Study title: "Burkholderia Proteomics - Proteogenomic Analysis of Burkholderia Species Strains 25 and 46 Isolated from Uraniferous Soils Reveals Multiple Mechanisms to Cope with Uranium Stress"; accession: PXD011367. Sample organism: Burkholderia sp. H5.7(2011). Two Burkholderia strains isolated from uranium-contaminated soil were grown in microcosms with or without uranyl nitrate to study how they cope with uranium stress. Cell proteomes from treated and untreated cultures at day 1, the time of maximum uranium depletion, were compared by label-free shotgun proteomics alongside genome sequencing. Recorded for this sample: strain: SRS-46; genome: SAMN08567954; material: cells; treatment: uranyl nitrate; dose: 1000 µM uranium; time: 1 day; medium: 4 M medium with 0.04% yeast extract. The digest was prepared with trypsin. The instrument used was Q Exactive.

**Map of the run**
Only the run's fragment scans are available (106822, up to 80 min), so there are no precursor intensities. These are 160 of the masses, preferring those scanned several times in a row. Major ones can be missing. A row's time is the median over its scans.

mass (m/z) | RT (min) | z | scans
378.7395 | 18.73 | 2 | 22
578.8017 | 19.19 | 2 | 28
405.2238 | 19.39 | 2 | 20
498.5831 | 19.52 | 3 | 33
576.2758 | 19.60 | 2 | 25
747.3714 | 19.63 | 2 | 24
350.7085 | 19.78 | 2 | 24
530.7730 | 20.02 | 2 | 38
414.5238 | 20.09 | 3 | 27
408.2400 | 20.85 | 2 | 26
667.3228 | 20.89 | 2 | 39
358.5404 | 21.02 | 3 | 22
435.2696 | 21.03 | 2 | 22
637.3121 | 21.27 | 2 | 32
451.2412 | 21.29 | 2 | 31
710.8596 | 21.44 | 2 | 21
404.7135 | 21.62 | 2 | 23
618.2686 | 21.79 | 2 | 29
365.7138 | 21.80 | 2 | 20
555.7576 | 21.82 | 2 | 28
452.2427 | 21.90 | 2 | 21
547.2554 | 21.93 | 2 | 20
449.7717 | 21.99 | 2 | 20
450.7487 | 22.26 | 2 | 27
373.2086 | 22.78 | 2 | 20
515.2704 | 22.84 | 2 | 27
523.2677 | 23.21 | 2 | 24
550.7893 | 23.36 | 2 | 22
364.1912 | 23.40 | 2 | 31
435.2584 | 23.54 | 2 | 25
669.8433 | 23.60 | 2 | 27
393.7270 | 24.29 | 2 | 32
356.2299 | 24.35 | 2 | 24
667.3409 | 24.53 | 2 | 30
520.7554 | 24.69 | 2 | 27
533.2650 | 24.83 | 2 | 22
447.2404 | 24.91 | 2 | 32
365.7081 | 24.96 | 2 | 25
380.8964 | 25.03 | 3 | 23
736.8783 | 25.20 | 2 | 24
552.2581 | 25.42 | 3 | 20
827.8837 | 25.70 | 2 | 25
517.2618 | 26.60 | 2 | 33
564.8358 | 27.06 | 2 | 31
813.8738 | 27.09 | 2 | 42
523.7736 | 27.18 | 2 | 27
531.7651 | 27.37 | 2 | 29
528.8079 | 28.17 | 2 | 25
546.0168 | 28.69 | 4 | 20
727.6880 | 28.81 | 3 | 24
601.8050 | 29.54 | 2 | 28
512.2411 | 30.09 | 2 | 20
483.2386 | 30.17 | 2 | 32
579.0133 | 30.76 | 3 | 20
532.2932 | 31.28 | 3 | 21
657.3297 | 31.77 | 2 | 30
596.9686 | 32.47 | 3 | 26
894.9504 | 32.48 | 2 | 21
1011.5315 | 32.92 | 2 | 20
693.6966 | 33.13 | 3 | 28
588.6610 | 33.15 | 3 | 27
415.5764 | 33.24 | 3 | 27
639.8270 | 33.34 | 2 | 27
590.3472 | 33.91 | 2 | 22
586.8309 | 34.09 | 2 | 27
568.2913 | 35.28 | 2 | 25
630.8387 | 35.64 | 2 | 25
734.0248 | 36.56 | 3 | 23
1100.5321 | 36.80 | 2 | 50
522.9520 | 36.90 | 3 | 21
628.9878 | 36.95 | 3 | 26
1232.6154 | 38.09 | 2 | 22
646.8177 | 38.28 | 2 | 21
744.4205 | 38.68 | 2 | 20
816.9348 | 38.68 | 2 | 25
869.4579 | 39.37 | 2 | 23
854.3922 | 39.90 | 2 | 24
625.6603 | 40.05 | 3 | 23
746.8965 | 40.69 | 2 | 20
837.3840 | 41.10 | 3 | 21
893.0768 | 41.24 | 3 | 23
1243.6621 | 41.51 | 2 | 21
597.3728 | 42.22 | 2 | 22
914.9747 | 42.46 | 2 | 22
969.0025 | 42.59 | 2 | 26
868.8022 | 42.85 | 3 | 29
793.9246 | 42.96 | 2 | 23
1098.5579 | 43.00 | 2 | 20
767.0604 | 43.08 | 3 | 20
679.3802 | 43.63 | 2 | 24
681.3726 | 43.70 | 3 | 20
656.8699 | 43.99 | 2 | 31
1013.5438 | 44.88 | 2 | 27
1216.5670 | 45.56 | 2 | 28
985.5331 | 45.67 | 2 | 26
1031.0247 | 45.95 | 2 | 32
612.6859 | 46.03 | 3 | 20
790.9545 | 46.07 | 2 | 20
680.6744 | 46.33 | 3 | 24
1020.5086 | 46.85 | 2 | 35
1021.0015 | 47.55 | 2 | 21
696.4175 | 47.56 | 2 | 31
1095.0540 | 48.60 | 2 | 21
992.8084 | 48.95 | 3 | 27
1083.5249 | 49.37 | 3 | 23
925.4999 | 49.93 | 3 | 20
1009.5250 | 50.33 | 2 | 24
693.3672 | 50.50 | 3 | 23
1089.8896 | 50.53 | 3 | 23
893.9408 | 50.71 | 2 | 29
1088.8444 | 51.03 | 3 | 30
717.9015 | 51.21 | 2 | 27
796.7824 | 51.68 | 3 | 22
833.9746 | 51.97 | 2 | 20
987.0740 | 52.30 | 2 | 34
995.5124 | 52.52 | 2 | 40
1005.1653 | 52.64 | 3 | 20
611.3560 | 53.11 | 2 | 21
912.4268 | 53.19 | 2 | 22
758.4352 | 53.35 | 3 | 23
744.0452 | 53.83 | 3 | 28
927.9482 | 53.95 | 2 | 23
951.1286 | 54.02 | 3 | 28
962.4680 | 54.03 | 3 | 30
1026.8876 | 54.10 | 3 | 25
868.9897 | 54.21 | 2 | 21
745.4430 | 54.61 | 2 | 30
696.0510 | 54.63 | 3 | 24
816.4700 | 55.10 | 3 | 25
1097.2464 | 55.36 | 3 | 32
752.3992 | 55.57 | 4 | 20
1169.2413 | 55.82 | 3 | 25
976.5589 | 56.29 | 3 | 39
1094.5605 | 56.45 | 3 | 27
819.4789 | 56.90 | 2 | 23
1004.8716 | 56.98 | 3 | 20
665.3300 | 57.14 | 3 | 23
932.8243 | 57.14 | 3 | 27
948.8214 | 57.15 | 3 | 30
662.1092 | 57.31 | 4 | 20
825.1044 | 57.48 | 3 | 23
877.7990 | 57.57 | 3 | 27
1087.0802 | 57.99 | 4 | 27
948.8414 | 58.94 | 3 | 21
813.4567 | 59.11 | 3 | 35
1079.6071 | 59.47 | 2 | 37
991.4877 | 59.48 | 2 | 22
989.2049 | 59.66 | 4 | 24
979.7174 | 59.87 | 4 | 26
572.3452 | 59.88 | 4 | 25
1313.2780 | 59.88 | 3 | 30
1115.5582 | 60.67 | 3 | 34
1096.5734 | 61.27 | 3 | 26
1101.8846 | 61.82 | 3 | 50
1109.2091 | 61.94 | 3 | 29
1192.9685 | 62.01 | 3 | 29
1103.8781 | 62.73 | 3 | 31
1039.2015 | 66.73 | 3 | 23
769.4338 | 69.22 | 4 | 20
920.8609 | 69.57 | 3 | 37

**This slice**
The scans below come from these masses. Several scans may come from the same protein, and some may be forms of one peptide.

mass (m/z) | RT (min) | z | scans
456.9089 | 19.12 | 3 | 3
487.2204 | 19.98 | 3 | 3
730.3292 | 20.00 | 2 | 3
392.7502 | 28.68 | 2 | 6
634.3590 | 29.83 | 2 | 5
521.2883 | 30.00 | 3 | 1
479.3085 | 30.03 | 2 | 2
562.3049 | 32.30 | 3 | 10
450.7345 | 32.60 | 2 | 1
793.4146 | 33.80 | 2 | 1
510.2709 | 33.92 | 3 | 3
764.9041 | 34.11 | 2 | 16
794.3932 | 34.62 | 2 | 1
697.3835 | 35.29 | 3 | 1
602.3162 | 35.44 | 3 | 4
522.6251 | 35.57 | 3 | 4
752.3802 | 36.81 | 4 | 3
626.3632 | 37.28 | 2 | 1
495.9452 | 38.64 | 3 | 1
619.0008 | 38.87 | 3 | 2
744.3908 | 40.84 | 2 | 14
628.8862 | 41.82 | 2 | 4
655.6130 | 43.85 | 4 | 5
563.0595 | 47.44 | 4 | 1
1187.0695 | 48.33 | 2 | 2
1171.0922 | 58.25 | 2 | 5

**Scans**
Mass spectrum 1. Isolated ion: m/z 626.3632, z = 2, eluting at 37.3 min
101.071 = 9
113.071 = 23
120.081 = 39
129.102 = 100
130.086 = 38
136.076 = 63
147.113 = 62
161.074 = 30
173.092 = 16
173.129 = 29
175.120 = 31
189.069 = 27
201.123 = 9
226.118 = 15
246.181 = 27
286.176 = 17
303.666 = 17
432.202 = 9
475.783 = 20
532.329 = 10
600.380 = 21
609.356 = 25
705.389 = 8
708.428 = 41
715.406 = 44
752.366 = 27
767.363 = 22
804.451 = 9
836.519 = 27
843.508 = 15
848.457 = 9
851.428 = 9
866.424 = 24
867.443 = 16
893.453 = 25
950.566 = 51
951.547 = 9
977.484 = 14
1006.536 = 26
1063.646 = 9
Peptide: GMINKVSYLVK
Confidence in the match: 0.99
Protein: Large ribosomal subunit protein uL30 (rpmD, A0A081V0W8, Burkholderia cepacia)
Peak labels:
y1 147.113
y2 246.181
y5 609.356
y6 708.428
y7 836.519
y8 950.566
y8 2+ 475.783
y9 1063.646
y9 2+ 532.329
b2 189.069
b8 893.453
b9 1006.536
y1-H2O 129.102
y1-NH3 130.086
a2 161.074
immonium Y 136.076

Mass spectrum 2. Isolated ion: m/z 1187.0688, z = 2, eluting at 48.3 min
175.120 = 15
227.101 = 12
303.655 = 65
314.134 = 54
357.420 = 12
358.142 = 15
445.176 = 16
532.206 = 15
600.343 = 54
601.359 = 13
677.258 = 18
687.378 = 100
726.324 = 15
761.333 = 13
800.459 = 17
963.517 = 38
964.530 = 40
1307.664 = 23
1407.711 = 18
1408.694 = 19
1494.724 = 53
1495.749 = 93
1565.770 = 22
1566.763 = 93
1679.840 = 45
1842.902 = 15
Peptide: SPEMSYLASTDDIYISPSQIR
Confidence in the match: 0.99
Protein: Transcription termination factor Rho (rho, A0A081V4G5, Burkholderia cepacia)
Peak labels:
y1 175.120
y5 600.343
y6 687.378
y7 800.459
y8 963.517
y12 1407.711
y13 1494.724
y14 1565.770
b3 314.134
b4 445.176
b5 532.206
b6-H2O 677.258
int PE 227.101
int PEM 358.142

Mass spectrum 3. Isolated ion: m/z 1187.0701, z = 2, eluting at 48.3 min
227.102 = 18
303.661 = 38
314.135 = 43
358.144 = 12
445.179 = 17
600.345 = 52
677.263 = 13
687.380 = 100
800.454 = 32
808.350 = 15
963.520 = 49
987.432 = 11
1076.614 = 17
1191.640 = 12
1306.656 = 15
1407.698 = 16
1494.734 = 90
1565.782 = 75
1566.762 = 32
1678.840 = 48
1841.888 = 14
The same precursor as scan 2 and at about the same time. Recurring here: scan 2's b4, y5, y6, y7, y8, y12, y13 and y14.
Peptide: SPEMSYLASTDDIYISPSQIR
Confidence in the match: 0.99
Protein: Transcription termination factor Rho (rho, A0A081V4G5, Burkholderia cepacia)
Peak labels:
y5 600.345
y6 687.380
y7 800.454
y8 963.520
y9 1076.614
y10 1191.640
y11 1306.656
y12 1407.698
y13 1494.734
y14 1565.782
y15 1678.840
b3 314.135
b4 445.179
b7 808.350
b6-H2O 677.263
int PE 227.102
int PEM 358.144

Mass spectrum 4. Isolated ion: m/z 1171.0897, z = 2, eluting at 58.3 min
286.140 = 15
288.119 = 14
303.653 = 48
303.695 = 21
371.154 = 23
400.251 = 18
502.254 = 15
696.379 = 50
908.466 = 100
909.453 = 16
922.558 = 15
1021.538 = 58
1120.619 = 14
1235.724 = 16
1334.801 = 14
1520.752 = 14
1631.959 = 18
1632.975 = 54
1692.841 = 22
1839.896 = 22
Peptide: TGETIFGDGTLEVLPDGFGFLR
Confidence in the match: 0.90
Protein: Transcription termination factor Rho (rho, A0A081V4G5, Burkholderia cepacia)
Peak labels:
y6 696.379
y8 908.466
y9 1021.538
y10 1120.619
y16 1692.841
y17 1839.896
b3 288.119
b5 502.254
b4-H2O 371.154

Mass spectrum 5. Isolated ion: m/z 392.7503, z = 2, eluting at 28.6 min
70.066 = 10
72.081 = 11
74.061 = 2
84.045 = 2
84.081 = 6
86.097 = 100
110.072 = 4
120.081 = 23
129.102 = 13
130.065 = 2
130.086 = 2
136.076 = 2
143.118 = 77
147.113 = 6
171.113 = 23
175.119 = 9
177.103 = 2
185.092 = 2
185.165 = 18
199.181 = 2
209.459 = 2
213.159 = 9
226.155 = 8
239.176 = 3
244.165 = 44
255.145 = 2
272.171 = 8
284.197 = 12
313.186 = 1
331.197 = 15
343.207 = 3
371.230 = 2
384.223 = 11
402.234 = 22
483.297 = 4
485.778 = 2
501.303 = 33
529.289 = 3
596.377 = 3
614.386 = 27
Peptide: GLLVASPK
Confidence in the match: 0.90
Could also be: GLIVASPK (prob. 0.05)
Mass alone cannot separate the I and L versions.
Protein: Transcription termination factor Rho (rho, A0A081V4G5, Burkholderia cepacia)
Peak labels (best match):
y1 147.113
y2 244.165
y3 331.197
y4 402.234
y5 501.303
y6 614.386
b2 171.113
b3 284.197
y1-H2O 129.102
y1-NH3 130.086
y2-H2O 226.155
y3-H2O 313.186
y4-H2O 384.223
y5-H2O 483.297
y6-H2O 596.377
a2 143.118
int SP 185.092
int LV-CO 185.165
int LV 213.159
int LVAS 371.230
immonium P 70.066
immonium V 72.081
immonium K-NH3 84.081
immonium L/I 86.097

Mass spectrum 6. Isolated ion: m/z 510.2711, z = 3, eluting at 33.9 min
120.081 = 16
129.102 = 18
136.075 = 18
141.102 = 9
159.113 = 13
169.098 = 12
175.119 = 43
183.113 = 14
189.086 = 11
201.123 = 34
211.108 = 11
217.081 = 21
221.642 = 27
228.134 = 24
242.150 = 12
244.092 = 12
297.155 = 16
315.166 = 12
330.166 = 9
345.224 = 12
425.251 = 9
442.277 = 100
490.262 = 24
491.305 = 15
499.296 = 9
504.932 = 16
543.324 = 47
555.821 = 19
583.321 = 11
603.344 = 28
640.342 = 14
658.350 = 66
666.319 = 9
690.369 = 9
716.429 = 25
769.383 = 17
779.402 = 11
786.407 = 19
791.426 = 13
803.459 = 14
Peptide: LNSVSELQDTPAVR
Confidence in the match: 0.99
Protein: Large ribosomal subunit protein uL30 (rpmD, A0A081V0W8, Burkholderia cepacia)
Peak labels:
y1 175.119
y3 345.224
y4 442.277
y4 2+ 221.642
y5 543.324
y6 658.350
y7 786.407
b2 228.134
b3 315.166
y4-NH3 425.251
y6-H2O 640.342
y7-NH3 769.383
b2-NH3 211.108
b3-H2O 297.155
int PA-CO 141.102
int PA 169.098
int SE-CO 189.086
int SE 217.081
int LQ 242.150
int QD 244.092
int SEL 330.166

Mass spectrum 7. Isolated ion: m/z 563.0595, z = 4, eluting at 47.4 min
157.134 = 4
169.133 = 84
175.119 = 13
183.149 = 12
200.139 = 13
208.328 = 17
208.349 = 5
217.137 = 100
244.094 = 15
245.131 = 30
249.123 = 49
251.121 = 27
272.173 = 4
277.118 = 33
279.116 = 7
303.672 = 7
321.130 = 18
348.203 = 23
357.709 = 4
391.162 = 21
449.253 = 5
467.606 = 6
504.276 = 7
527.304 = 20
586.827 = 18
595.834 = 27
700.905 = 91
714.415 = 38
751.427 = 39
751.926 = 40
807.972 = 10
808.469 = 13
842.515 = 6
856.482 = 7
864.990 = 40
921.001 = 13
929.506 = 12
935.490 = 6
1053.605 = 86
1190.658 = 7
Peptide: IMFENLTPLHPNKPLSLER
Confidence in the match: 0.99
Protein: Transcription termination factor Rho (rho, A0A081V4G5, Burkholderia cepacia)
Peak labels:
y1 175.119
y4 504.276
y6 714.415
y6 2+ 357.709
y7 842.515
y9 1053.605
y9 2+ 527.304
y10 1190.658
y10 2+ 595.834
y12 2+ 700.905
y12 3+ 467.606
y13 2+ 751.427
y14 2+ 807.972
y15 2+ 864.990
y16 2+ 929.506
b2 245.131
y10-H2O 2+ 586.827
y15-NH3 2+ 856.482
y16-NH3 2+ 921.001
a2 217.137
int EN 244.094
int FE-CO 249.123
int MF-CO 251.121
int FE 277.118
int MF 279.116
int PLH 348.203
int FEN 391.162
int TPLH 449.253
y13 2+ 13C 751.926
y14 2+ 13C 808.469

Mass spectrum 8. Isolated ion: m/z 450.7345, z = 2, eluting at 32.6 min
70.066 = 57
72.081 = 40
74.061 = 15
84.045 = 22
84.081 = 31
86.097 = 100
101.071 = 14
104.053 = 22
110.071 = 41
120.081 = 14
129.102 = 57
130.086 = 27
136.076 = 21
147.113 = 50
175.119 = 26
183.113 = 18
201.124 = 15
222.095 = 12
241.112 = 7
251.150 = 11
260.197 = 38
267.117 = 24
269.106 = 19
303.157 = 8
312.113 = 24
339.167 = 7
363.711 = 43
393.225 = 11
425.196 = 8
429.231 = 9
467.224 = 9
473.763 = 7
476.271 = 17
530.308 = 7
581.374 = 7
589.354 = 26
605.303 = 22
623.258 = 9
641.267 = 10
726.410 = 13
Peptide: (carb)-MHLSELK
Confidence in the match: 0.85
Protein: Transcription termination factor Rho (rho, A0A081V4G5, Burkholderia cepacia)
Peak labels:
y1 147.113
y2 260.197
y4 476.271
y5 589.354
y6 726.410
y6 2+ 363.711
b2 312.113
b3 425.196
b5 641.267
y1-H2O 129.102
y1-NH3 130.086
b5-H2O 623.258
int LS-H2O 183.113
int LS 201.124
int HL 251.150
int HLSE 467.224
immonium E-H2O 84.045
immonium K-NH3 84.081
immonium L/I 86.097
immonium M 104.053
immonium H 110.071

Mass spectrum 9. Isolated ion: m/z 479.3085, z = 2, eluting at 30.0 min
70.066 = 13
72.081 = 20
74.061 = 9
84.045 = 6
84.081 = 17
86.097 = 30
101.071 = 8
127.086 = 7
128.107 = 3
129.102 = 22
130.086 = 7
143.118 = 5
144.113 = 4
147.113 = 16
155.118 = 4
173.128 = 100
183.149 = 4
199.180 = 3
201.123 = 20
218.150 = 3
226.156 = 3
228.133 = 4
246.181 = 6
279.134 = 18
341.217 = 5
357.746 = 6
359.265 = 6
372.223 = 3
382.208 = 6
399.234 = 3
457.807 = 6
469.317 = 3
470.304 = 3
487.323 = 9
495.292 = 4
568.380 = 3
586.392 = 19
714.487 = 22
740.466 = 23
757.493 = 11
Peptide: TVK(carb)VQLVK
Confidence in the match: 0.85
Could also be: (carb)-TVKVQLVK (prob. 0.05)
The site of the modification is ambiguous.
Protein: Large ribosomal subunit protein uL30 (rpmD, A0A081V0W8, Burkholderia cepacia)
Peak labels (best match):
y1 147.113
y2 246.181
y3 359.265
y4 487.323
y5 586.392
y6 757.493
b2 201.123
b3 372.223
y1-H2O 129.102
y1-NH3 130.086
y6-NH3 740.466
a1 74.061
a2 173.128
prec-H2O 2+ 470.304
int VQ 228.133
int VQL 341.217
int K(carb)VQ 399.234
immonium V 72.081
immonium Q-NH3 84.045
immonium K-NH3 84.081
immonium L/I 86.097
immonium Q 101.071

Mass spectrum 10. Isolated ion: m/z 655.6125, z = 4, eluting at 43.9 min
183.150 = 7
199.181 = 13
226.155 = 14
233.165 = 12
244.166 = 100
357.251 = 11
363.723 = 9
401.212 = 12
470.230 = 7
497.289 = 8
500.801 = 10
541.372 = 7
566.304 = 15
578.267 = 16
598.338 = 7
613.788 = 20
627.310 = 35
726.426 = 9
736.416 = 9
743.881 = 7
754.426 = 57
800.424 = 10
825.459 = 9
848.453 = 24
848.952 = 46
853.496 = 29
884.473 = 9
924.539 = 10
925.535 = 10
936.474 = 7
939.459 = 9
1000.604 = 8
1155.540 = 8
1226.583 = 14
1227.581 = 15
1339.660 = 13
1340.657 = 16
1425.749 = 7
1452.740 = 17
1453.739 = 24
Peptide: FIVHTGVVAPLDRENVDTDAIIPK
Confidence in the match: 0.90
Protein: 3-isopropylmalate dehydratase small subunit (leuD, A0AAP4RPP7, Burkholderia cepacia)
Peak labels:
y2 244.166
y3 357.251
y5 541.372
y15 2+ 848.453
b4 497.289
b5 598.338
b7 754.426
b8 853.496
b9 924.539
y2-H2O 226.155
b7-H2O 736.416
a2 233.165
y15 2+ 13C 848.952
b9 13C 925.535

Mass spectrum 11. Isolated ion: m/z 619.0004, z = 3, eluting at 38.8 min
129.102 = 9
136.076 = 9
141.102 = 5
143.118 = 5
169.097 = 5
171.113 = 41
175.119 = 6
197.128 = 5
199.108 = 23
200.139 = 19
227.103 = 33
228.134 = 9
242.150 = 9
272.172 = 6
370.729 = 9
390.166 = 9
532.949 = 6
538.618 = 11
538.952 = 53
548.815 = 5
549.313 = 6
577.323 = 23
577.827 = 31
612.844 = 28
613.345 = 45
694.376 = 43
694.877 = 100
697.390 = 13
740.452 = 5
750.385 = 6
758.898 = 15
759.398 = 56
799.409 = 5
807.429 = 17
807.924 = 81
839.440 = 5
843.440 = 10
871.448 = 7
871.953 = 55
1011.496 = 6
Peptide: IGAPEYAGGLADVVRNPR
Confidence in the match: 0.99
Protein: Cell division protein FtsA (ftsA, A0A118CSR4, Burkholderia ubonensis)
Peak labels:
y1 175.119
y2 272.172
y6 740.452
y6 2+ 370.729
y10 2+ 548.815
y11 2+ 577.323
y12 2+ 612.844
y13 2+ 694.376
y14 2+ 758.898
y15 2+ 807.429
y15 3+ 538.618
y17 2+ 871.448
b2 171.113
b3 242.150
y14-NH3 2+ 750.385
a2 143.118
int GGL 228.134
int PEY 390.166
immonium Y 136.076
y10 2+ 13C 549.313
y11 2+ 13C 577.827

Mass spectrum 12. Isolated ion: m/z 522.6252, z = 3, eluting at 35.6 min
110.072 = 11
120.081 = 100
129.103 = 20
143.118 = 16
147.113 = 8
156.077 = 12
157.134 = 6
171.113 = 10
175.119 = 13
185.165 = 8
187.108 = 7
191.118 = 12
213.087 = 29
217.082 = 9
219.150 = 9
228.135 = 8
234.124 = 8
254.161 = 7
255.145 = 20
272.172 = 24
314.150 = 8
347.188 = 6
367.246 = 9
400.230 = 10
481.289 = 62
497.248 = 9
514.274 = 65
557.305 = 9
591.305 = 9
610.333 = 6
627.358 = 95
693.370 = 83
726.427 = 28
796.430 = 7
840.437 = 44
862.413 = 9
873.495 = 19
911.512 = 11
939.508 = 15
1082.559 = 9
Peptide: RPLNPDFVLNQPR
Confidence in the match: 0.99
Protein: 3-isopropylmalate dehydratase small subunit (leuD, A0AAP4RPP7, Burkholderia cepacia)
Peak labels:
y1 175.119
y2 272.172
y3 400.230
y4 514.274
y5 627.358
y6 726.427
y7 873.495
b2 254.161
b3 367.246
b4 481.289
b6 693.370
b6 2+ 347.188
b7 840.437
b8 939.508
y2-NH3 255.145
y4-NH3 497.248
y5-NH3 610.333
y10-H2O 2+ 591.305
a8 911.512
int PD 213.087
int LN 228.135
immonium F 120.081

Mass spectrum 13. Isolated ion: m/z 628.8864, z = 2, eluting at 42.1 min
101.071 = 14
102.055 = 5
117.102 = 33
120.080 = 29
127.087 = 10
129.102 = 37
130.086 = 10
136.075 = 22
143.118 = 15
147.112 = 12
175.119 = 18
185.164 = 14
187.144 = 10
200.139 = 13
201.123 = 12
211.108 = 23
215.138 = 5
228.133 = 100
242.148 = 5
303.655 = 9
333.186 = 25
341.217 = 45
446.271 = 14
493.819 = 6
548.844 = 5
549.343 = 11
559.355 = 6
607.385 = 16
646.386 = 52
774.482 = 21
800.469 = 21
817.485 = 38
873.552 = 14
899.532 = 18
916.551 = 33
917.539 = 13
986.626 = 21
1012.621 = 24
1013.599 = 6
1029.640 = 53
Peptide: VQLVK(carb)SLIGTR
Confidence in the match: 0.90
Protein: Large ribosomal subunit protein uL30 (rpmD, A0A081V0W8, Burkholderia cepacia)
Peak labels:
y1 175.119
y3 333.186
y4 446.271
y5 559.355
y6 646.386
y7 817.485
y8 916.551
y9 1029.640
b2 228.133
b3 341.217
y8-NH3 899.532
b2-NH3 211.108
a2 200.139
int SL 201.123
int QL 242.148
immonium Q 101.071

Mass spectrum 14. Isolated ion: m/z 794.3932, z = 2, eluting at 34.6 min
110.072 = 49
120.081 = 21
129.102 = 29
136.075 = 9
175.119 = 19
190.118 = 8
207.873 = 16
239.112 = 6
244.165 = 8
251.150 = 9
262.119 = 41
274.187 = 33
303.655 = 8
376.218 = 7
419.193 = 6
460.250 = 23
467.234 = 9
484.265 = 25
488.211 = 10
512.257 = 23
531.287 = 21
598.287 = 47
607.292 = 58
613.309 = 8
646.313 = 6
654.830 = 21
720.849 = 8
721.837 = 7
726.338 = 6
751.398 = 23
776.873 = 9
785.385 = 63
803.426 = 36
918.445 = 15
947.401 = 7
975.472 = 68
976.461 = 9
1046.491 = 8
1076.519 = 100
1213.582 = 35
Peptide: FNLHTGDTIEGEVR
Confidence in the match: 0.99
Protein: Transcription termination factor Rho (rho, A0A081V4G5, Burkholderia cepacia)
Peak labels:
y1 175.119
y2 274.187
y4 460.250
y7 803.426
y8 918.445
y9 975.472
y10 1076.519
y11 1213.582
y11 2+ 607.292
y13 2+ 720.849
b2 262.119
b4 512.257
b5 613.309
y11-H2O 2+ 598.287
y12-H2O 2+ 654.830
a4 484.265
prec-H2O 2+ 785.385
int HT 239.112
int LH 251.150
immonium H 110.072
immonium F 120.081

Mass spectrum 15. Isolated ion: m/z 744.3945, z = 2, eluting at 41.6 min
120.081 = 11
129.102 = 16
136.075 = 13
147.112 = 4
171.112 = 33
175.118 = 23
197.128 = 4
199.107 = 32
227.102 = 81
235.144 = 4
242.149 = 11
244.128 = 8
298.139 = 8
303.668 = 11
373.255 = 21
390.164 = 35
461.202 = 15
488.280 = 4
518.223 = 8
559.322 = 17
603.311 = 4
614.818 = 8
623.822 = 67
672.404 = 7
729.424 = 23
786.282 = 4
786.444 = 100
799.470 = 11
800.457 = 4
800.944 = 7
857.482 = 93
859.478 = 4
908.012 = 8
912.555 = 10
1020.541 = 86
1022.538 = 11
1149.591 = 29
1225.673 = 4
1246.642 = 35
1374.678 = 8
Compared with scan 11, the neutral mass is about 367.20 Da lighter. Shared peaks include scan 11's b2, b3 and y1. Shifted by that mass, divided by the ion's charge: that scan's y6 to 373.255 (y3 here), y15 2+ to 623.822 (y12 2+ here).
Peptide: IGAPEYAGGLADVVR
Confidence in the match: 0.99
Protein: Cell division protein FtsA (ftsA, A0A118CSR4, Burkholderia ubonensis)
Peak labels:
y1 175.118
y3 373.255
y4 488.280
y5 559.322
y6 672.404
y7 729.424
y8 786.444
y9 857.482
y10 1020.541
y11 1149.591
y12 1246.642
y12 2+ 623.822
y14 1374.678
b2 171.112
b3 242.149
y12-H2O 2+ 614.818
int PE-CO 199.107
int PE 227.102
int APE 298.139
int PEY 390.164
int APEY 461.202
int PEYAG 518.223
immonium Y 136.075

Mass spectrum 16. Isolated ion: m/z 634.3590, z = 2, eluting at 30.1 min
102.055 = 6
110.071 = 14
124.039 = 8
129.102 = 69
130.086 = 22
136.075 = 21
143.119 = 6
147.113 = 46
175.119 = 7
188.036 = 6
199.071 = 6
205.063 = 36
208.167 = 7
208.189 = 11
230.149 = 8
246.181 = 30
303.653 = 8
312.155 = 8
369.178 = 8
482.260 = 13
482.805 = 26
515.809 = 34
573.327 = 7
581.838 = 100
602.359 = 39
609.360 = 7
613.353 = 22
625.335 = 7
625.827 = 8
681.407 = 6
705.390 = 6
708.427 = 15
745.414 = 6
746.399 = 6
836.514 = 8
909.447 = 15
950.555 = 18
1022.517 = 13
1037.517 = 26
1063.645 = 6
Compared with scan 1, this peptide measures about 15.99 Da heavier. Recurring here: that scan's y1, y2, y5, y6, y7, y8 and y9. Moved by the same mass: that scan's b2 to 205.063, b8 to 909.447, b9 to 1022.517.
Peptide: GM(ox)INKVSYLVK
Confidence in the match: 0.99
Protein: Large ribosomal subunit protein uL30 (rpmD, A0A081V0W8, Burkholderia cepacia)
Peak labels:
y1 147.113
y2 246.181
y5 609.360
y6 708.427
y7 836.514
y8 950.555
y9 1063.645
b2 205.063
b8 909.447
b9 1022.517
y1-H2O 129.102
y1-NH3 130.086
prec-CH4SO 2+ 602.359
immonium Y 136.075

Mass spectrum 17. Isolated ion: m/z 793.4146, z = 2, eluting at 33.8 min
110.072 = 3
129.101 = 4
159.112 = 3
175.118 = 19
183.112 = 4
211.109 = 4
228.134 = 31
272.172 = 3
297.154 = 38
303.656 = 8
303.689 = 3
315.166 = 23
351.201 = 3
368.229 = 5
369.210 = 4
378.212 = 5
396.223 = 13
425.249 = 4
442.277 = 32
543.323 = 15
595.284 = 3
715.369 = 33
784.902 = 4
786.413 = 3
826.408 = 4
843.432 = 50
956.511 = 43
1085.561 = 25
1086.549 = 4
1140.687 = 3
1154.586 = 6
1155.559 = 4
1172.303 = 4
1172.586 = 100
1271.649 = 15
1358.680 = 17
Relative to scan 6, the neutral mass is about 57.02 Da heavier. The peaks in common include that scan's b2, b3, y1, y4 and y5. Shifted by that mass: scan 6's y6 to 715.369, y7 to 843.432.
Peptide: LNSVSELQD(cam)TPAVR
Confidence in the match: 0.90
Protein: Large ribosomal subunit protein uL30 (rpmD, A0A081V0W8, Burkholderia cepacia)
Peak labels:
y1 175.118
y4 442.277
y5 543.323
y6 715.369
y7 843.432
y8 956.511
y9 1085.561
y10 1172.586
y11 1271.649
y12 1358.680
b2 228.134
b3 315.166
y4-NH3 425.249
y7-NH3 826.408
y10-H2O 1154.586
y10-NH3 1155.559
b2-NH3 211.109
b3-H2O 297.154
b4-H2O 396.223
prec-NH3 2+ 784.902
int TPAV 369.210

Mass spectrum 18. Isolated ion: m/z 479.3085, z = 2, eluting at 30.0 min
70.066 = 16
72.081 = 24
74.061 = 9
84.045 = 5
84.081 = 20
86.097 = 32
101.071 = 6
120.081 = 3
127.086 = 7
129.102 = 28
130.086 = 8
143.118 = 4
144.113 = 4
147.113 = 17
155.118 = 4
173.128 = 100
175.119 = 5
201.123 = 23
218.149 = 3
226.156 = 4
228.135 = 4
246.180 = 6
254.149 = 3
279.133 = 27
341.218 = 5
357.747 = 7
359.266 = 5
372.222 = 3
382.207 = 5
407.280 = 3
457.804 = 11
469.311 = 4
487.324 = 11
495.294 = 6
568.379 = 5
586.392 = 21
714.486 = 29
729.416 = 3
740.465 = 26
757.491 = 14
The same precursor as scan 9 and at about the same time. Shared peaks include scan 9's b2, b3, y1, y2, y3, y4, y5 and y6.
Peptide: TVK(carb)VQLVK
Confidence in the match: 0.70
Could also be: (carb)-TVKVQLVK (prob. 0.20)
The site of the modification is ambiguous.
Protein: Large ribosomal subunit protein uL30 (rpmD, A0A081V0W8, Burkholderia cepacia)
Peak labels (best match):
y1 147.113
y2 246.180
y3 359.266
y4 487.324
y5 586.392
y6 757.491
b2 201.123
b3 372.222
y1-H2O 129.102
y1-NH3 130.086
y4-H2O 469.311
y6-NH3 740.465
a1 74.061
a2 173.128
int VQ 228.135
int VQL 341.218
immonium V 72.081
immonium Q-NH3 84.045
immonium K-NH3 84.081
immonium L/I 86.097
immonium Q 101.071

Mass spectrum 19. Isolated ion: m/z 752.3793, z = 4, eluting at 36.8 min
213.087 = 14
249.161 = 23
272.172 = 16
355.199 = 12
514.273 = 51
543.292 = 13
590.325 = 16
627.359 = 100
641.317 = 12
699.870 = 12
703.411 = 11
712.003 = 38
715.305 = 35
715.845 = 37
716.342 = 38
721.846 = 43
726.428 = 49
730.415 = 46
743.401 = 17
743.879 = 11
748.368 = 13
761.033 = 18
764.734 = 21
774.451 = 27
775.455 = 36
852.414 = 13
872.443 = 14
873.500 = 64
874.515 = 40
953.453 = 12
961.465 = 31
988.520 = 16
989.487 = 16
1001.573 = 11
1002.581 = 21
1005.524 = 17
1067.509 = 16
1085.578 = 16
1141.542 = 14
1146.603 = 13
Against scan 12, the neutral mass is about 1440.63 Da heavier. Shared peaks include scan 12's y2, y4, y5, y6 and y7. Moved by the same mass, divided by the ion's charge: scan 12's b6 2+ to 1067.509 (b19 2+ here).
Peptide: YLDHGEPGQDNSKRPLNPDFVLNQPR
Confidence in the match: 0.90
Protein: 3-isopropylmalate dehydratase small subunit (leuD, A0AAP4RPP7, Burkholderia cepacia)
Peak labels:
y2 272.172
y4 514.273
y5 627.359
y6 726.428
y7 873.500
y8 988.520
y9 1085.578
y9 2+ 543.292
y17 2+ 1005.524
y20 2+ 1146.603
y20 3+ 764.734
y23 3+ 872.443
b6 715.305
b17 2+ 961.465
b17 3+ 641.317
b19 2+ 1067.509
b19 3+ 712.003
b20 3+ 761.033
y6-NH3 2+ 355.199
a2 249.161
int PD 213.087

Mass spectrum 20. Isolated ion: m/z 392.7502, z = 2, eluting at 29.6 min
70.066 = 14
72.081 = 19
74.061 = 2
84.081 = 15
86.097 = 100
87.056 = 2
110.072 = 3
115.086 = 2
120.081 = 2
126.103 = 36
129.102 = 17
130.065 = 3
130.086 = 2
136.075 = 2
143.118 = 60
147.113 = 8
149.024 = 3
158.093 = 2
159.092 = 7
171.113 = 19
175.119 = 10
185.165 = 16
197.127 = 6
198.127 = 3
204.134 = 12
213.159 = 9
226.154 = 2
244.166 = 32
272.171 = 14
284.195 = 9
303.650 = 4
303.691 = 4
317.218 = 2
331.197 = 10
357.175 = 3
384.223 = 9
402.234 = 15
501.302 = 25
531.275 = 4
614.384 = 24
The same precursor as scan 5. Shared peaks include scan 5's b2, b3, y1, y2, y3, y4, y5 and y6.
Peptide: GLLVASPK
Confidence in the match: 0.90
Could also be: GLIVASPK (prob. 0.05)
Mass alone cannot separate the I and L versions.
Protein: Transcription termination factor Rho (rho, A0A081V4G5, Burkholderia cepacia)
Peak labels (best match):
y1 147.113
y2 244.166
y3 331.197
y4 402.234
y5 501.302
y6 614.384
b2 171.113
b3 284.195
y1-H2O 129.102
y1-NH3 130.086
y2-H2O 226.154
y4-H2O 384.223
a2 143.118
int LV-CO 185.165
int LV 213.159
immonium P 70.066
immonium V 72.081
immonium K-NH3 84.081
immonium L/I 86.097

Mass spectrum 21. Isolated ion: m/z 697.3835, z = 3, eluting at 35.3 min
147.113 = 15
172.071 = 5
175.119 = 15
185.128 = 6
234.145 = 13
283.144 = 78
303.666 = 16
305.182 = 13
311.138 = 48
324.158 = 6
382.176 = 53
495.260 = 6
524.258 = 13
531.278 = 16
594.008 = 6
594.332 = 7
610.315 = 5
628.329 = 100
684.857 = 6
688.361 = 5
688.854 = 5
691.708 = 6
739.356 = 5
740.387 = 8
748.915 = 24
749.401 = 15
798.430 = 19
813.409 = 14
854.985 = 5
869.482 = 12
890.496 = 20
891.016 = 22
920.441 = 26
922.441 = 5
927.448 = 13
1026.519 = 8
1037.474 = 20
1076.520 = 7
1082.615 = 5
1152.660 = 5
Peptide: YFALVKVDKVNGQPPEASK
Confidence in the match: 0.99
Protein: Transcription termination factor Rho (rho, A0A081V4G5, Burkholderia cepacia)
Peak labels:
y1 147.113
y2 234.145
y3 305.182
y5 531.278
y6 628.329
y8 813.409
y9 927.448
y10 1026.519
y13 2+ 684.857
y14 2+ 748.915
y15 2+ 798.430
y16 2+ 854.985
y17 2+ 890.496
y17 3+ 594.008
b2 311.138
b3 382.176
b4 495.260
b5 594.332
y6-H2O 610.315
y7-NH3 739.356
y14-NH3 2+ 740.387
a2 283.144
prec-NH3 3+ 691.708
int NG 172.071
int AL 185.128
int PPE 324.158

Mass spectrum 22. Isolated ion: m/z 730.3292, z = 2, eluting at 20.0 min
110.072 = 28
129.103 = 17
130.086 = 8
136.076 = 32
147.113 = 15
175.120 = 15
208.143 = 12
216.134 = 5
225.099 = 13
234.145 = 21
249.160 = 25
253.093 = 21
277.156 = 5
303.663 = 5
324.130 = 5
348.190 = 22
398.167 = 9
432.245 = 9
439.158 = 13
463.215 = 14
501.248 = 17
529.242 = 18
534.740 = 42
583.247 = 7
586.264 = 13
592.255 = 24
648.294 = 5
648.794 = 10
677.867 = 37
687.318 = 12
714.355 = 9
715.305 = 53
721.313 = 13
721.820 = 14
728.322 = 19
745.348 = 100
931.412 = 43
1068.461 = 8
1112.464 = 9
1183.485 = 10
Peptide: YLDHGEPGQDNSK
Confidence in the match: 0.99
Protein: 3-isopropylmalate dehydratase small subunit (leuD, A0AAP4RPP7, Burkholderia cepacia)
Peak labels:
y1 147.113
y2 234.145
y3 348.190
y4 463.215
y6 648.294
y7 745.348
y9 931.412
y10 1068.461
y10 2+ 534.740
y11 1183.485
y11 2+ 592.255
y12 2+ 648.794
b2 277.156
b4 529.242
b5 586.264
b6 715.305
b10 1112.464
y1-H2O 129.103
y1-NH3 130.086
y2-H2O 216.134
y7-NH3 728.322
y11-H2O 2+ 583.247
a2 249.160
a4 501.248
prec-H2O 2+ 721.313
prec-NH3 2+ 721.820
int DH-CO 225.099
int DH 253.093
int HGE 324.130
int PGQD 398.167
int DHGE 439.158
immonium H 110.072
immonium Y 136.076

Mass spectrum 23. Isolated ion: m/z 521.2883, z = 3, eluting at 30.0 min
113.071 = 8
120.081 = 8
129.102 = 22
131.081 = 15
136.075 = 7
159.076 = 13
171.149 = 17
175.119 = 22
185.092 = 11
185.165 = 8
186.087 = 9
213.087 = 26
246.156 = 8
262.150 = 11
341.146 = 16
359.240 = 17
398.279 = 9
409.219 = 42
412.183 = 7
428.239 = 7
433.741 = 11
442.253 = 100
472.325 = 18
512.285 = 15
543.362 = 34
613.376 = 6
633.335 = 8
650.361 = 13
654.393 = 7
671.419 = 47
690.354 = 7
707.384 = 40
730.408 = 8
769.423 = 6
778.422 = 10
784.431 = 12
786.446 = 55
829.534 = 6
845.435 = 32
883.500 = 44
Peptide: KVAVQSGNAGQIFSR
Confidence in the match: 0.99
Protein: Cell division protein FtsA (ftsA, A0A118CSR4, Burkholderia ubonensis)
Peak labels:
y1 175.119
y2 262.150
y3 409.219
y5 650.361
y6 707.384
y7 778.422
b4 398.279
b6 613.376
b8 784.431
b9 2+ 428.239
y5-NH3 633.335
y6-NH3 690.354
immonium F 120.081

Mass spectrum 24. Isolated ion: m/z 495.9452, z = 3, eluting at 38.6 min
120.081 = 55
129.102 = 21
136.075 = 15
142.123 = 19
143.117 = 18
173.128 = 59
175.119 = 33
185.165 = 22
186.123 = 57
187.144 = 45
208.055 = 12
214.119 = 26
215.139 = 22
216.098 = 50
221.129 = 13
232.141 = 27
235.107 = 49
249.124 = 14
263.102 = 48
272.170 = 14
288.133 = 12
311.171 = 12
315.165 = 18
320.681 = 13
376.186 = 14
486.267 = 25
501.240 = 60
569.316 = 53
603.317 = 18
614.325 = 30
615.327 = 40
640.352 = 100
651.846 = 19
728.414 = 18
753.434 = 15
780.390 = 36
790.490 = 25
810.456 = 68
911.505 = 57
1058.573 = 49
Peptide: ITNVFTGIAGSHIR
Confidence in the match: 0.99
Protein: Cell division protein FtsA (ftsA, A0A118CSR4, Burkholderia ubonensis)
Peak labels:
y1 175.119
y5 569.316
y6 640.352
y6 2+ 320.681
y7 753.434
y8 810.456
y9 911.505
y10 1058.573
b2 215.139
b3-H2O 311.171
a2 187.144
int NV-CO 186.123
int NV 214.119
int TN 216.098
int FT-CO 221.129
int FT 249.124
int TNV 315.165
immonium F 120.081

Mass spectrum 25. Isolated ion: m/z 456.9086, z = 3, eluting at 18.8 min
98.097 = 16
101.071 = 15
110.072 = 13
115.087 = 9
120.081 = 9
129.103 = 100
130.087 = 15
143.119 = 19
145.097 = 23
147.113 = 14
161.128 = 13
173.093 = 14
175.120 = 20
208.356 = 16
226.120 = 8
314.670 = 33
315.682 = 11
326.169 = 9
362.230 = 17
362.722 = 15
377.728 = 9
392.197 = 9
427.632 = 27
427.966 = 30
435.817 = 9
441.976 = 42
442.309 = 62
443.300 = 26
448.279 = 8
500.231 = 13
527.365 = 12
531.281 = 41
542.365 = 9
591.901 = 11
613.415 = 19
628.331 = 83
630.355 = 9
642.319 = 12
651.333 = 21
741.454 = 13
Relative to scan 21, the neutral mass is about 721.42 Da lighter. The peaks in common include that scan's y1, y5 and y6.
Peptide: VDKVNGQPPEASK
Confidence in the match: 0.90
Protein: Transcription termination factor Rho (rho, A0A081V4G5, Burkholderia cepacia)
Peak labels:
y1 147.113
y5 531.281
y6 628.331
y6 2+ 314.670
y1-H2O 129.103
y1-NH3 130.087
b3-NH3 326.169
immonium Q 101.071

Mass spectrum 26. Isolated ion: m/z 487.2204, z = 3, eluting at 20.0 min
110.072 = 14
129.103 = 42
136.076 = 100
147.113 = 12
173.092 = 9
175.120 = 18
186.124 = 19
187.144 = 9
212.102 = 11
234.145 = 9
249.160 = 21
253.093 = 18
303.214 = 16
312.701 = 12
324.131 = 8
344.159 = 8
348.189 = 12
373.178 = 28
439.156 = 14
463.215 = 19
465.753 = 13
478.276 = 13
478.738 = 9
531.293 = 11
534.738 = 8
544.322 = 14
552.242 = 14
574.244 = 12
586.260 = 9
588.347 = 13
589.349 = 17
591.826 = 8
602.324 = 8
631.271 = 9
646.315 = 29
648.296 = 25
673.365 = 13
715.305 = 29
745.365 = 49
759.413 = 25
The same neutral mass as scan 22, in a different charge state and at about the same time. Recurring here: that scan's b5, b6, y1, y2, y3, y4, y6 and y10 2+.
Peptide: YLDHGEPGQDNSK
Confidence in the match: 0.99
Protein: 3-isopropylmalate dehydratase small subunit (leuD, A0AAP4RPP7, Burkholderia cepacia)
Peak labels:
y1 147.113
y2 234.145
y3 348.189
y4 463.215
y6 648.296
y7 2+ 373.178
y10 2+ 534.738
b5 586.260
b6 715.305
y1-H2O 129.103
y5-NH3 574.244
y6-NH3 631.271
a2 249.160
int DH 253.093
int HGE 324.131
int DHGE 439.156
immonium H 110.072
immonium Y 136.076

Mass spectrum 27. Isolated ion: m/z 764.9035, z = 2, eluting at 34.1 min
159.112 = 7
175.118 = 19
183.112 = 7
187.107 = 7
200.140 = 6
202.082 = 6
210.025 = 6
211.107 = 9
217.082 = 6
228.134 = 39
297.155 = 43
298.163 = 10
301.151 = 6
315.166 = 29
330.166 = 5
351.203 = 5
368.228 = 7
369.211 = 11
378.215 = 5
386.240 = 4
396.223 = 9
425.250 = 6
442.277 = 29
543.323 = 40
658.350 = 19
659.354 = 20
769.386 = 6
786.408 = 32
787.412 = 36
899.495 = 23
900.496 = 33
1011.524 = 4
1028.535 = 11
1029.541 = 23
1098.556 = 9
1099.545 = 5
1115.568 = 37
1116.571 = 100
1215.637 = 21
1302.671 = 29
The same neutral mass as scan 6, in a different charge state and at about the same time. The peaks in common include scan 6's b2, b3, y1, y4, y5, y6 and y7.
Peptide: LNSVSELQDTPAVR
Confidence in the match: 0.99
Protein: Large ribosomal subunit protein uL30 (rpmD, A0A081V0W8, Burkholderia cepacia)
Peak labels:
y1 175.118
y4 442.277
y5 543.323
y6 658.350
y7 786.408
y8 899.495
y9 1028.535
y10 1115.568
b2 228.134
b3 315.166
y4-NH3 425.250
y7-NH3 769.386
b2-NH3 211.107
b3-H2O 297.155
b4-H2O 396.223
a2 200.140
int SV-CO 159.112
int SV 187.107
int NS 202.082
int SE 217.082
int NSV 301.151
int SEL 330.166
int TPAV 369.211

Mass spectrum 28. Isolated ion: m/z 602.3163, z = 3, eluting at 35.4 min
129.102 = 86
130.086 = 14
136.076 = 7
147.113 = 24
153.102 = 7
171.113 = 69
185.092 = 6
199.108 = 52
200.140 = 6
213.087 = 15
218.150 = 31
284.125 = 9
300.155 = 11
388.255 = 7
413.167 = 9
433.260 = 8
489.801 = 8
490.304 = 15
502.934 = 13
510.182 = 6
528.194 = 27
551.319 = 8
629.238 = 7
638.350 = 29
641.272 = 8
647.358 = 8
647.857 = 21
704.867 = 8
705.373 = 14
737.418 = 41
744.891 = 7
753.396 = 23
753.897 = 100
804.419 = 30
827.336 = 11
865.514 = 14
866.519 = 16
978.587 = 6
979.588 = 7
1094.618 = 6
Peptide: TPTPDAEDIKVSYGIAK
Confidence in the match: 0.99
Protein: Cell division protein FtsA (ftsA, A0A118CSR4, Burkholderia ubonensis)
Peak labels:
y1 147.113
y2 218.150
y4 388.255
y5 551.319
y6 638.350
y7 737.418
y8 865.514
y8 2+ 433.260
y9 2+ 489.801
y12 2+ 647.358
y13 2+ 704.867
y14 2+ 753.396
b2 199.108
b3 300.155
b8 827.336
y1-H2O 129.102
y1-NH3 130.086
y2-H2O 200.140
a2 171.113
int PD-CO 185.092
int PD 213.087
int PDA 284.125
int PDAE 413.167
int PDAED 528.194
immonium Y 136.076
y13 2+ 13C 705.373

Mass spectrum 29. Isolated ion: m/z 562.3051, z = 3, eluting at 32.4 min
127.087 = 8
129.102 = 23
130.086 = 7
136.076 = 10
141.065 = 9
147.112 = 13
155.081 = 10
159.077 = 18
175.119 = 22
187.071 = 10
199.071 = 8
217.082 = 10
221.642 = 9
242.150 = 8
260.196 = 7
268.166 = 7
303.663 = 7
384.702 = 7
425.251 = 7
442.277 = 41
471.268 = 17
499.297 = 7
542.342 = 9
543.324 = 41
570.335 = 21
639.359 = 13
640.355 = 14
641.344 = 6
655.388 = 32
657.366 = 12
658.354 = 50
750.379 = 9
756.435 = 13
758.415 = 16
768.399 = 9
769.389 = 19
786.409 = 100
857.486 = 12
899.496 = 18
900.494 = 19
Compared with scan 17, this peptide measures about 99.08 Da heavier. Shared peaks include scan 17's y1, y4 and y5.
Peptide: RLNSVSELQDTPAVR
Confidence in the match: 0.99
Protein: Large ribosomal subunit protein uL30 (rpmD, A0A081V0W8, Burkholderia cepacia)
Peak labels:
y1 175.119
y4 442.277
y4 2+ 221.642
y5 543.324
y6 658.354
b4 471.268
b5 570.335
b6 657.366
b7 786.409
b8 899.496
y4-NH3 425.251
b2-NH3 2+ 127.087
b6-H2O 639.359
b7-H2O 768.399
b7-NH3 769.389
b7-H2O 2+ 384.702
a5 542.342
a7 758.415
int SE-H2O 199.071
int SE 217.082
int LQ 242.150
int PAV 268.166
b8 13C 900.494

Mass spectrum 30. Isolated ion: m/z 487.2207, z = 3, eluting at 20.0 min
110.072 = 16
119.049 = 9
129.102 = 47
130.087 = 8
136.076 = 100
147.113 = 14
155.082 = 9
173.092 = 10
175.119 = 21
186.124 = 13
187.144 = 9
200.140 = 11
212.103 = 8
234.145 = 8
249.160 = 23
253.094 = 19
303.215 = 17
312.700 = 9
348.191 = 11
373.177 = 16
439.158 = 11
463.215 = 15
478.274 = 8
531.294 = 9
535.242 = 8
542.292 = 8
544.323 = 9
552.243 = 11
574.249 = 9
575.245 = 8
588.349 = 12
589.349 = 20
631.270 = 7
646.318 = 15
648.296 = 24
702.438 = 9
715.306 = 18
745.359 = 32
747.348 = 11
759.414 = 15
The same precursor as scan 26 and at about the same time. Shared peaks include that scan's b6, y1, y2, y3, y4, y6 and y7 2+.
Peptide: YLDHGEPGQDNSK
Confidence in the match: 0.99
Protein: 3-isopropylmalate dehydratase small subunit (leuD, A0AAP4RPP7, Burkholderia cepacia)
Peak labels:
y1 147.113
y2 234.145
y3 348.191
y4 463.215
y6 648.296
y7 2+ 373.177
b6 715.306
y1-H2O 129.102
y1-NH3 130.087
y5-NH3 574.249
y6-NH3 631.270
a2 249.160
int PG 155.082
int DH 253.094
int DHGE 439.158
immonium H 110.072
immonium Y 136.076

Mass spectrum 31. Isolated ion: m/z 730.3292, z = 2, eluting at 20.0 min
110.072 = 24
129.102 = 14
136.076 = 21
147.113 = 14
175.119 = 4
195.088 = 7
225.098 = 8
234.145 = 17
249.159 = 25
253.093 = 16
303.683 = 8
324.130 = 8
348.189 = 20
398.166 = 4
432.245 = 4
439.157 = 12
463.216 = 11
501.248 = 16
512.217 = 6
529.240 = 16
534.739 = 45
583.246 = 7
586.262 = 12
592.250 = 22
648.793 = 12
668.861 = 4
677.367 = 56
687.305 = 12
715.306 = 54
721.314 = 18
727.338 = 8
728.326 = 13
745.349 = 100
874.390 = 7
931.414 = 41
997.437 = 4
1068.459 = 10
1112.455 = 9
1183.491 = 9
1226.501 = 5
The same precursor as scan 22 and at about the same time. Shared peaks include that scan's y4, y7, y9, y10, y10 2+, y11, y11 2+ and y12 2+.
Peptide: YLDHGEPGQDNSK
Confidence in the match: 0.99
Protein: 3-isopropylmalate dehydratase small subunit (leuD, A0AAP4RPP7, Burkholderia cepacia)
Peak labels:
y1 147.113
y2 234.145
y3 348.189
y4 463.216
y7 745.349
y8 874.390
y9 931.414
y10 1068.459
y10 2+ 534.739
y11 1183.491
y11 2+ 592.250
y12 2+ 648.793
b4 529.240
b5 586.262
b6 715.306
b9 997.437
b10 1112.455
b11 1226.501
y1-H2O 129.102
y7-H2O 727.338
y7-NH3 728.326
y11-H2O 2+ 583.246
a2 249.159
a4 501.248
prec-H2O 2+ 721.314
int HG 195.088
int DH-CO 225.098
int DH 253.093
int HGE 324.130
int PGQD 398.166
int DHGE 439.157
immonium H 110.072
immonium Y 136.076

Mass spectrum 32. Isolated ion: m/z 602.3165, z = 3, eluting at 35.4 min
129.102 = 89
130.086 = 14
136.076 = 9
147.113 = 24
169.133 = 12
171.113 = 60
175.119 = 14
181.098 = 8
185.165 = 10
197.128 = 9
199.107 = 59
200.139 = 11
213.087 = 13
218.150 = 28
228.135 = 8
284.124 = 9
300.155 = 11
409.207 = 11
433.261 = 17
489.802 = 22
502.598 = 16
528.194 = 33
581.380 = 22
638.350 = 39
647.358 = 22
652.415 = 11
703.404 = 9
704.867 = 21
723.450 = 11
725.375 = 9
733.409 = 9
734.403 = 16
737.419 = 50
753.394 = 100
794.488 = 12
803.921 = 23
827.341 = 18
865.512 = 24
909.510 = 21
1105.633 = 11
The same precursor as scan 28 and at about the same time. Shared peaks include scan 28's y6, y7, y8, y8 2+, y9 2+, y12 2+, y13 2+ and y14 2+.
Peptide: TPTPDAEDIKVSYGIAK
Confidence in the match: 0.99
Protein: Cell division protein FtsA (ftsA, A0A118CSR4, Burkholderia ubonensis)
Peak labels:
y1 147.113
y2 218.150
y6 638.350
y7 737.419
y8 865.512
y8 2+ 433.261
y9 2+ 489.802
y12 2+ 647.358
y13 2+ 704.867
y14 2+ 753.394
y14 3+ 502.598
y15 2+ 803.921
b2 199.107
b3 300.155
b8 827.341
y1-H2O 129.102
y1-NH3 130.086
y2-H2O 200.139
b2-H2O 181.098
a2 171.113
int PD 213.087
int PDA 284.124
int PDAED 528.194
immonium Y 136.076

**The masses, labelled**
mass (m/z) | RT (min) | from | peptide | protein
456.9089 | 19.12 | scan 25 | VDKVNGQPPEASK | rho
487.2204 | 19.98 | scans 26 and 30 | YLDHGEPGQDNSK | leuD
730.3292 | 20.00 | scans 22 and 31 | YLDHGEPGQDNSK | leuD
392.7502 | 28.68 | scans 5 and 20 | GLLVASPK | rho
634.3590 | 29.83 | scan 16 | GM(ox)INKVSYLVK | rpmD
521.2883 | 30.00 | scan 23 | KVAVQSGNAGQIFSR | ftsA
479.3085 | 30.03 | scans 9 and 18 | TVK(carb)VQLVK (site uncertain) | rpmD
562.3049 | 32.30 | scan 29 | RLNSVSELQDTPAVR | rpmD
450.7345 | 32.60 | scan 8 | (carb)-MHLSELK | rho
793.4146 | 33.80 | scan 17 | LNSVSELQD(cam)TPAVR | rpmD
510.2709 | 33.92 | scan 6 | LNSVSELQDTPAVR | rpmD
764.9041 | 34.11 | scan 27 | LNSVSELQDTPAVR | rpmD
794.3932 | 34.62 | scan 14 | FNLHTGDTIEGEVR | rho
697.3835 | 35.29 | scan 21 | YFALVKVDKVNGQPPEASK | rho
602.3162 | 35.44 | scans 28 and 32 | TPTPDAEDIKVSYGIAK | ftsA
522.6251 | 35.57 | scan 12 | RPLNPDFVLNQPR | leuD
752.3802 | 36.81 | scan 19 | YLDHGEPGQDNSKRPLNPDFVLNQPR | leuD
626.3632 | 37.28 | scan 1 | GMINKVSYLVK | rpmD
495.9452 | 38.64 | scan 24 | ITNVFTGIAGSHIR | ftsA
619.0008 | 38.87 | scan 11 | IGAPEYAGGLADVVRNPR | ftsA
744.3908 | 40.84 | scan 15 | IGAPEYAGGLADVVR | ftsA
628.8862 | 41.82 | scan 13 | VQLVK(carb)SLIGTR | rpmD
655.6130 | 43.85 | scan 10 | FIVHTGVVAPLDRENVDTDAIIPK | leuD
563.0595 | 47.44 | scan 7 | IMFENLTPLHPNKPLSLER | rho
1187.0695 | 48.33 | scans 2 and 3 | SPEMSYLASTDDIYISPSQIR | rho
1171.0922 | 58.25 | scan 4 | TGETIFGDGTLEVLPDGFGFLR | rho

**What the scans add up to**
- Scans 1, 6, 9, 13, 16, 17, 18, 27 and 29: 5 peptides of Large ribosomal subunit protein uL30 (rpmD, A0A081V0W8, Burkholderia cepacia). These scans cover residues 5-18 and 32-57 of its 60 residues.
- Scans 2, 3, 4, 5, 7, 8, 14, 20, 21 and 25: 8 peptides of Transcription termination factor Rho (rho, A0A081V4G5, Burkholderia cepacia). These scans cover residues 1-7, 45-87, 89-102, 110-128, 131-149 and 174-181 of its 420 residues.
- Scans 10, 12, 19, 22, 26, 30 and 31: 4 peptides of 3-isopropylmalate dehydratase small subunit (leuD, A0AAP4RPP7, Burkholderia cepacia). These scans cover residues 4-27 and 48-73 of its 216 residues.
- Scans 11, 15, 23, 24, 28 and 32: 5 peptides of Cell division protein FtsA (ftsA, A0A118CSR4, Burkholderia ubonensis). These scans cover residues 75-88, 248-264, 350-367 and 387-401 of its 410 residues.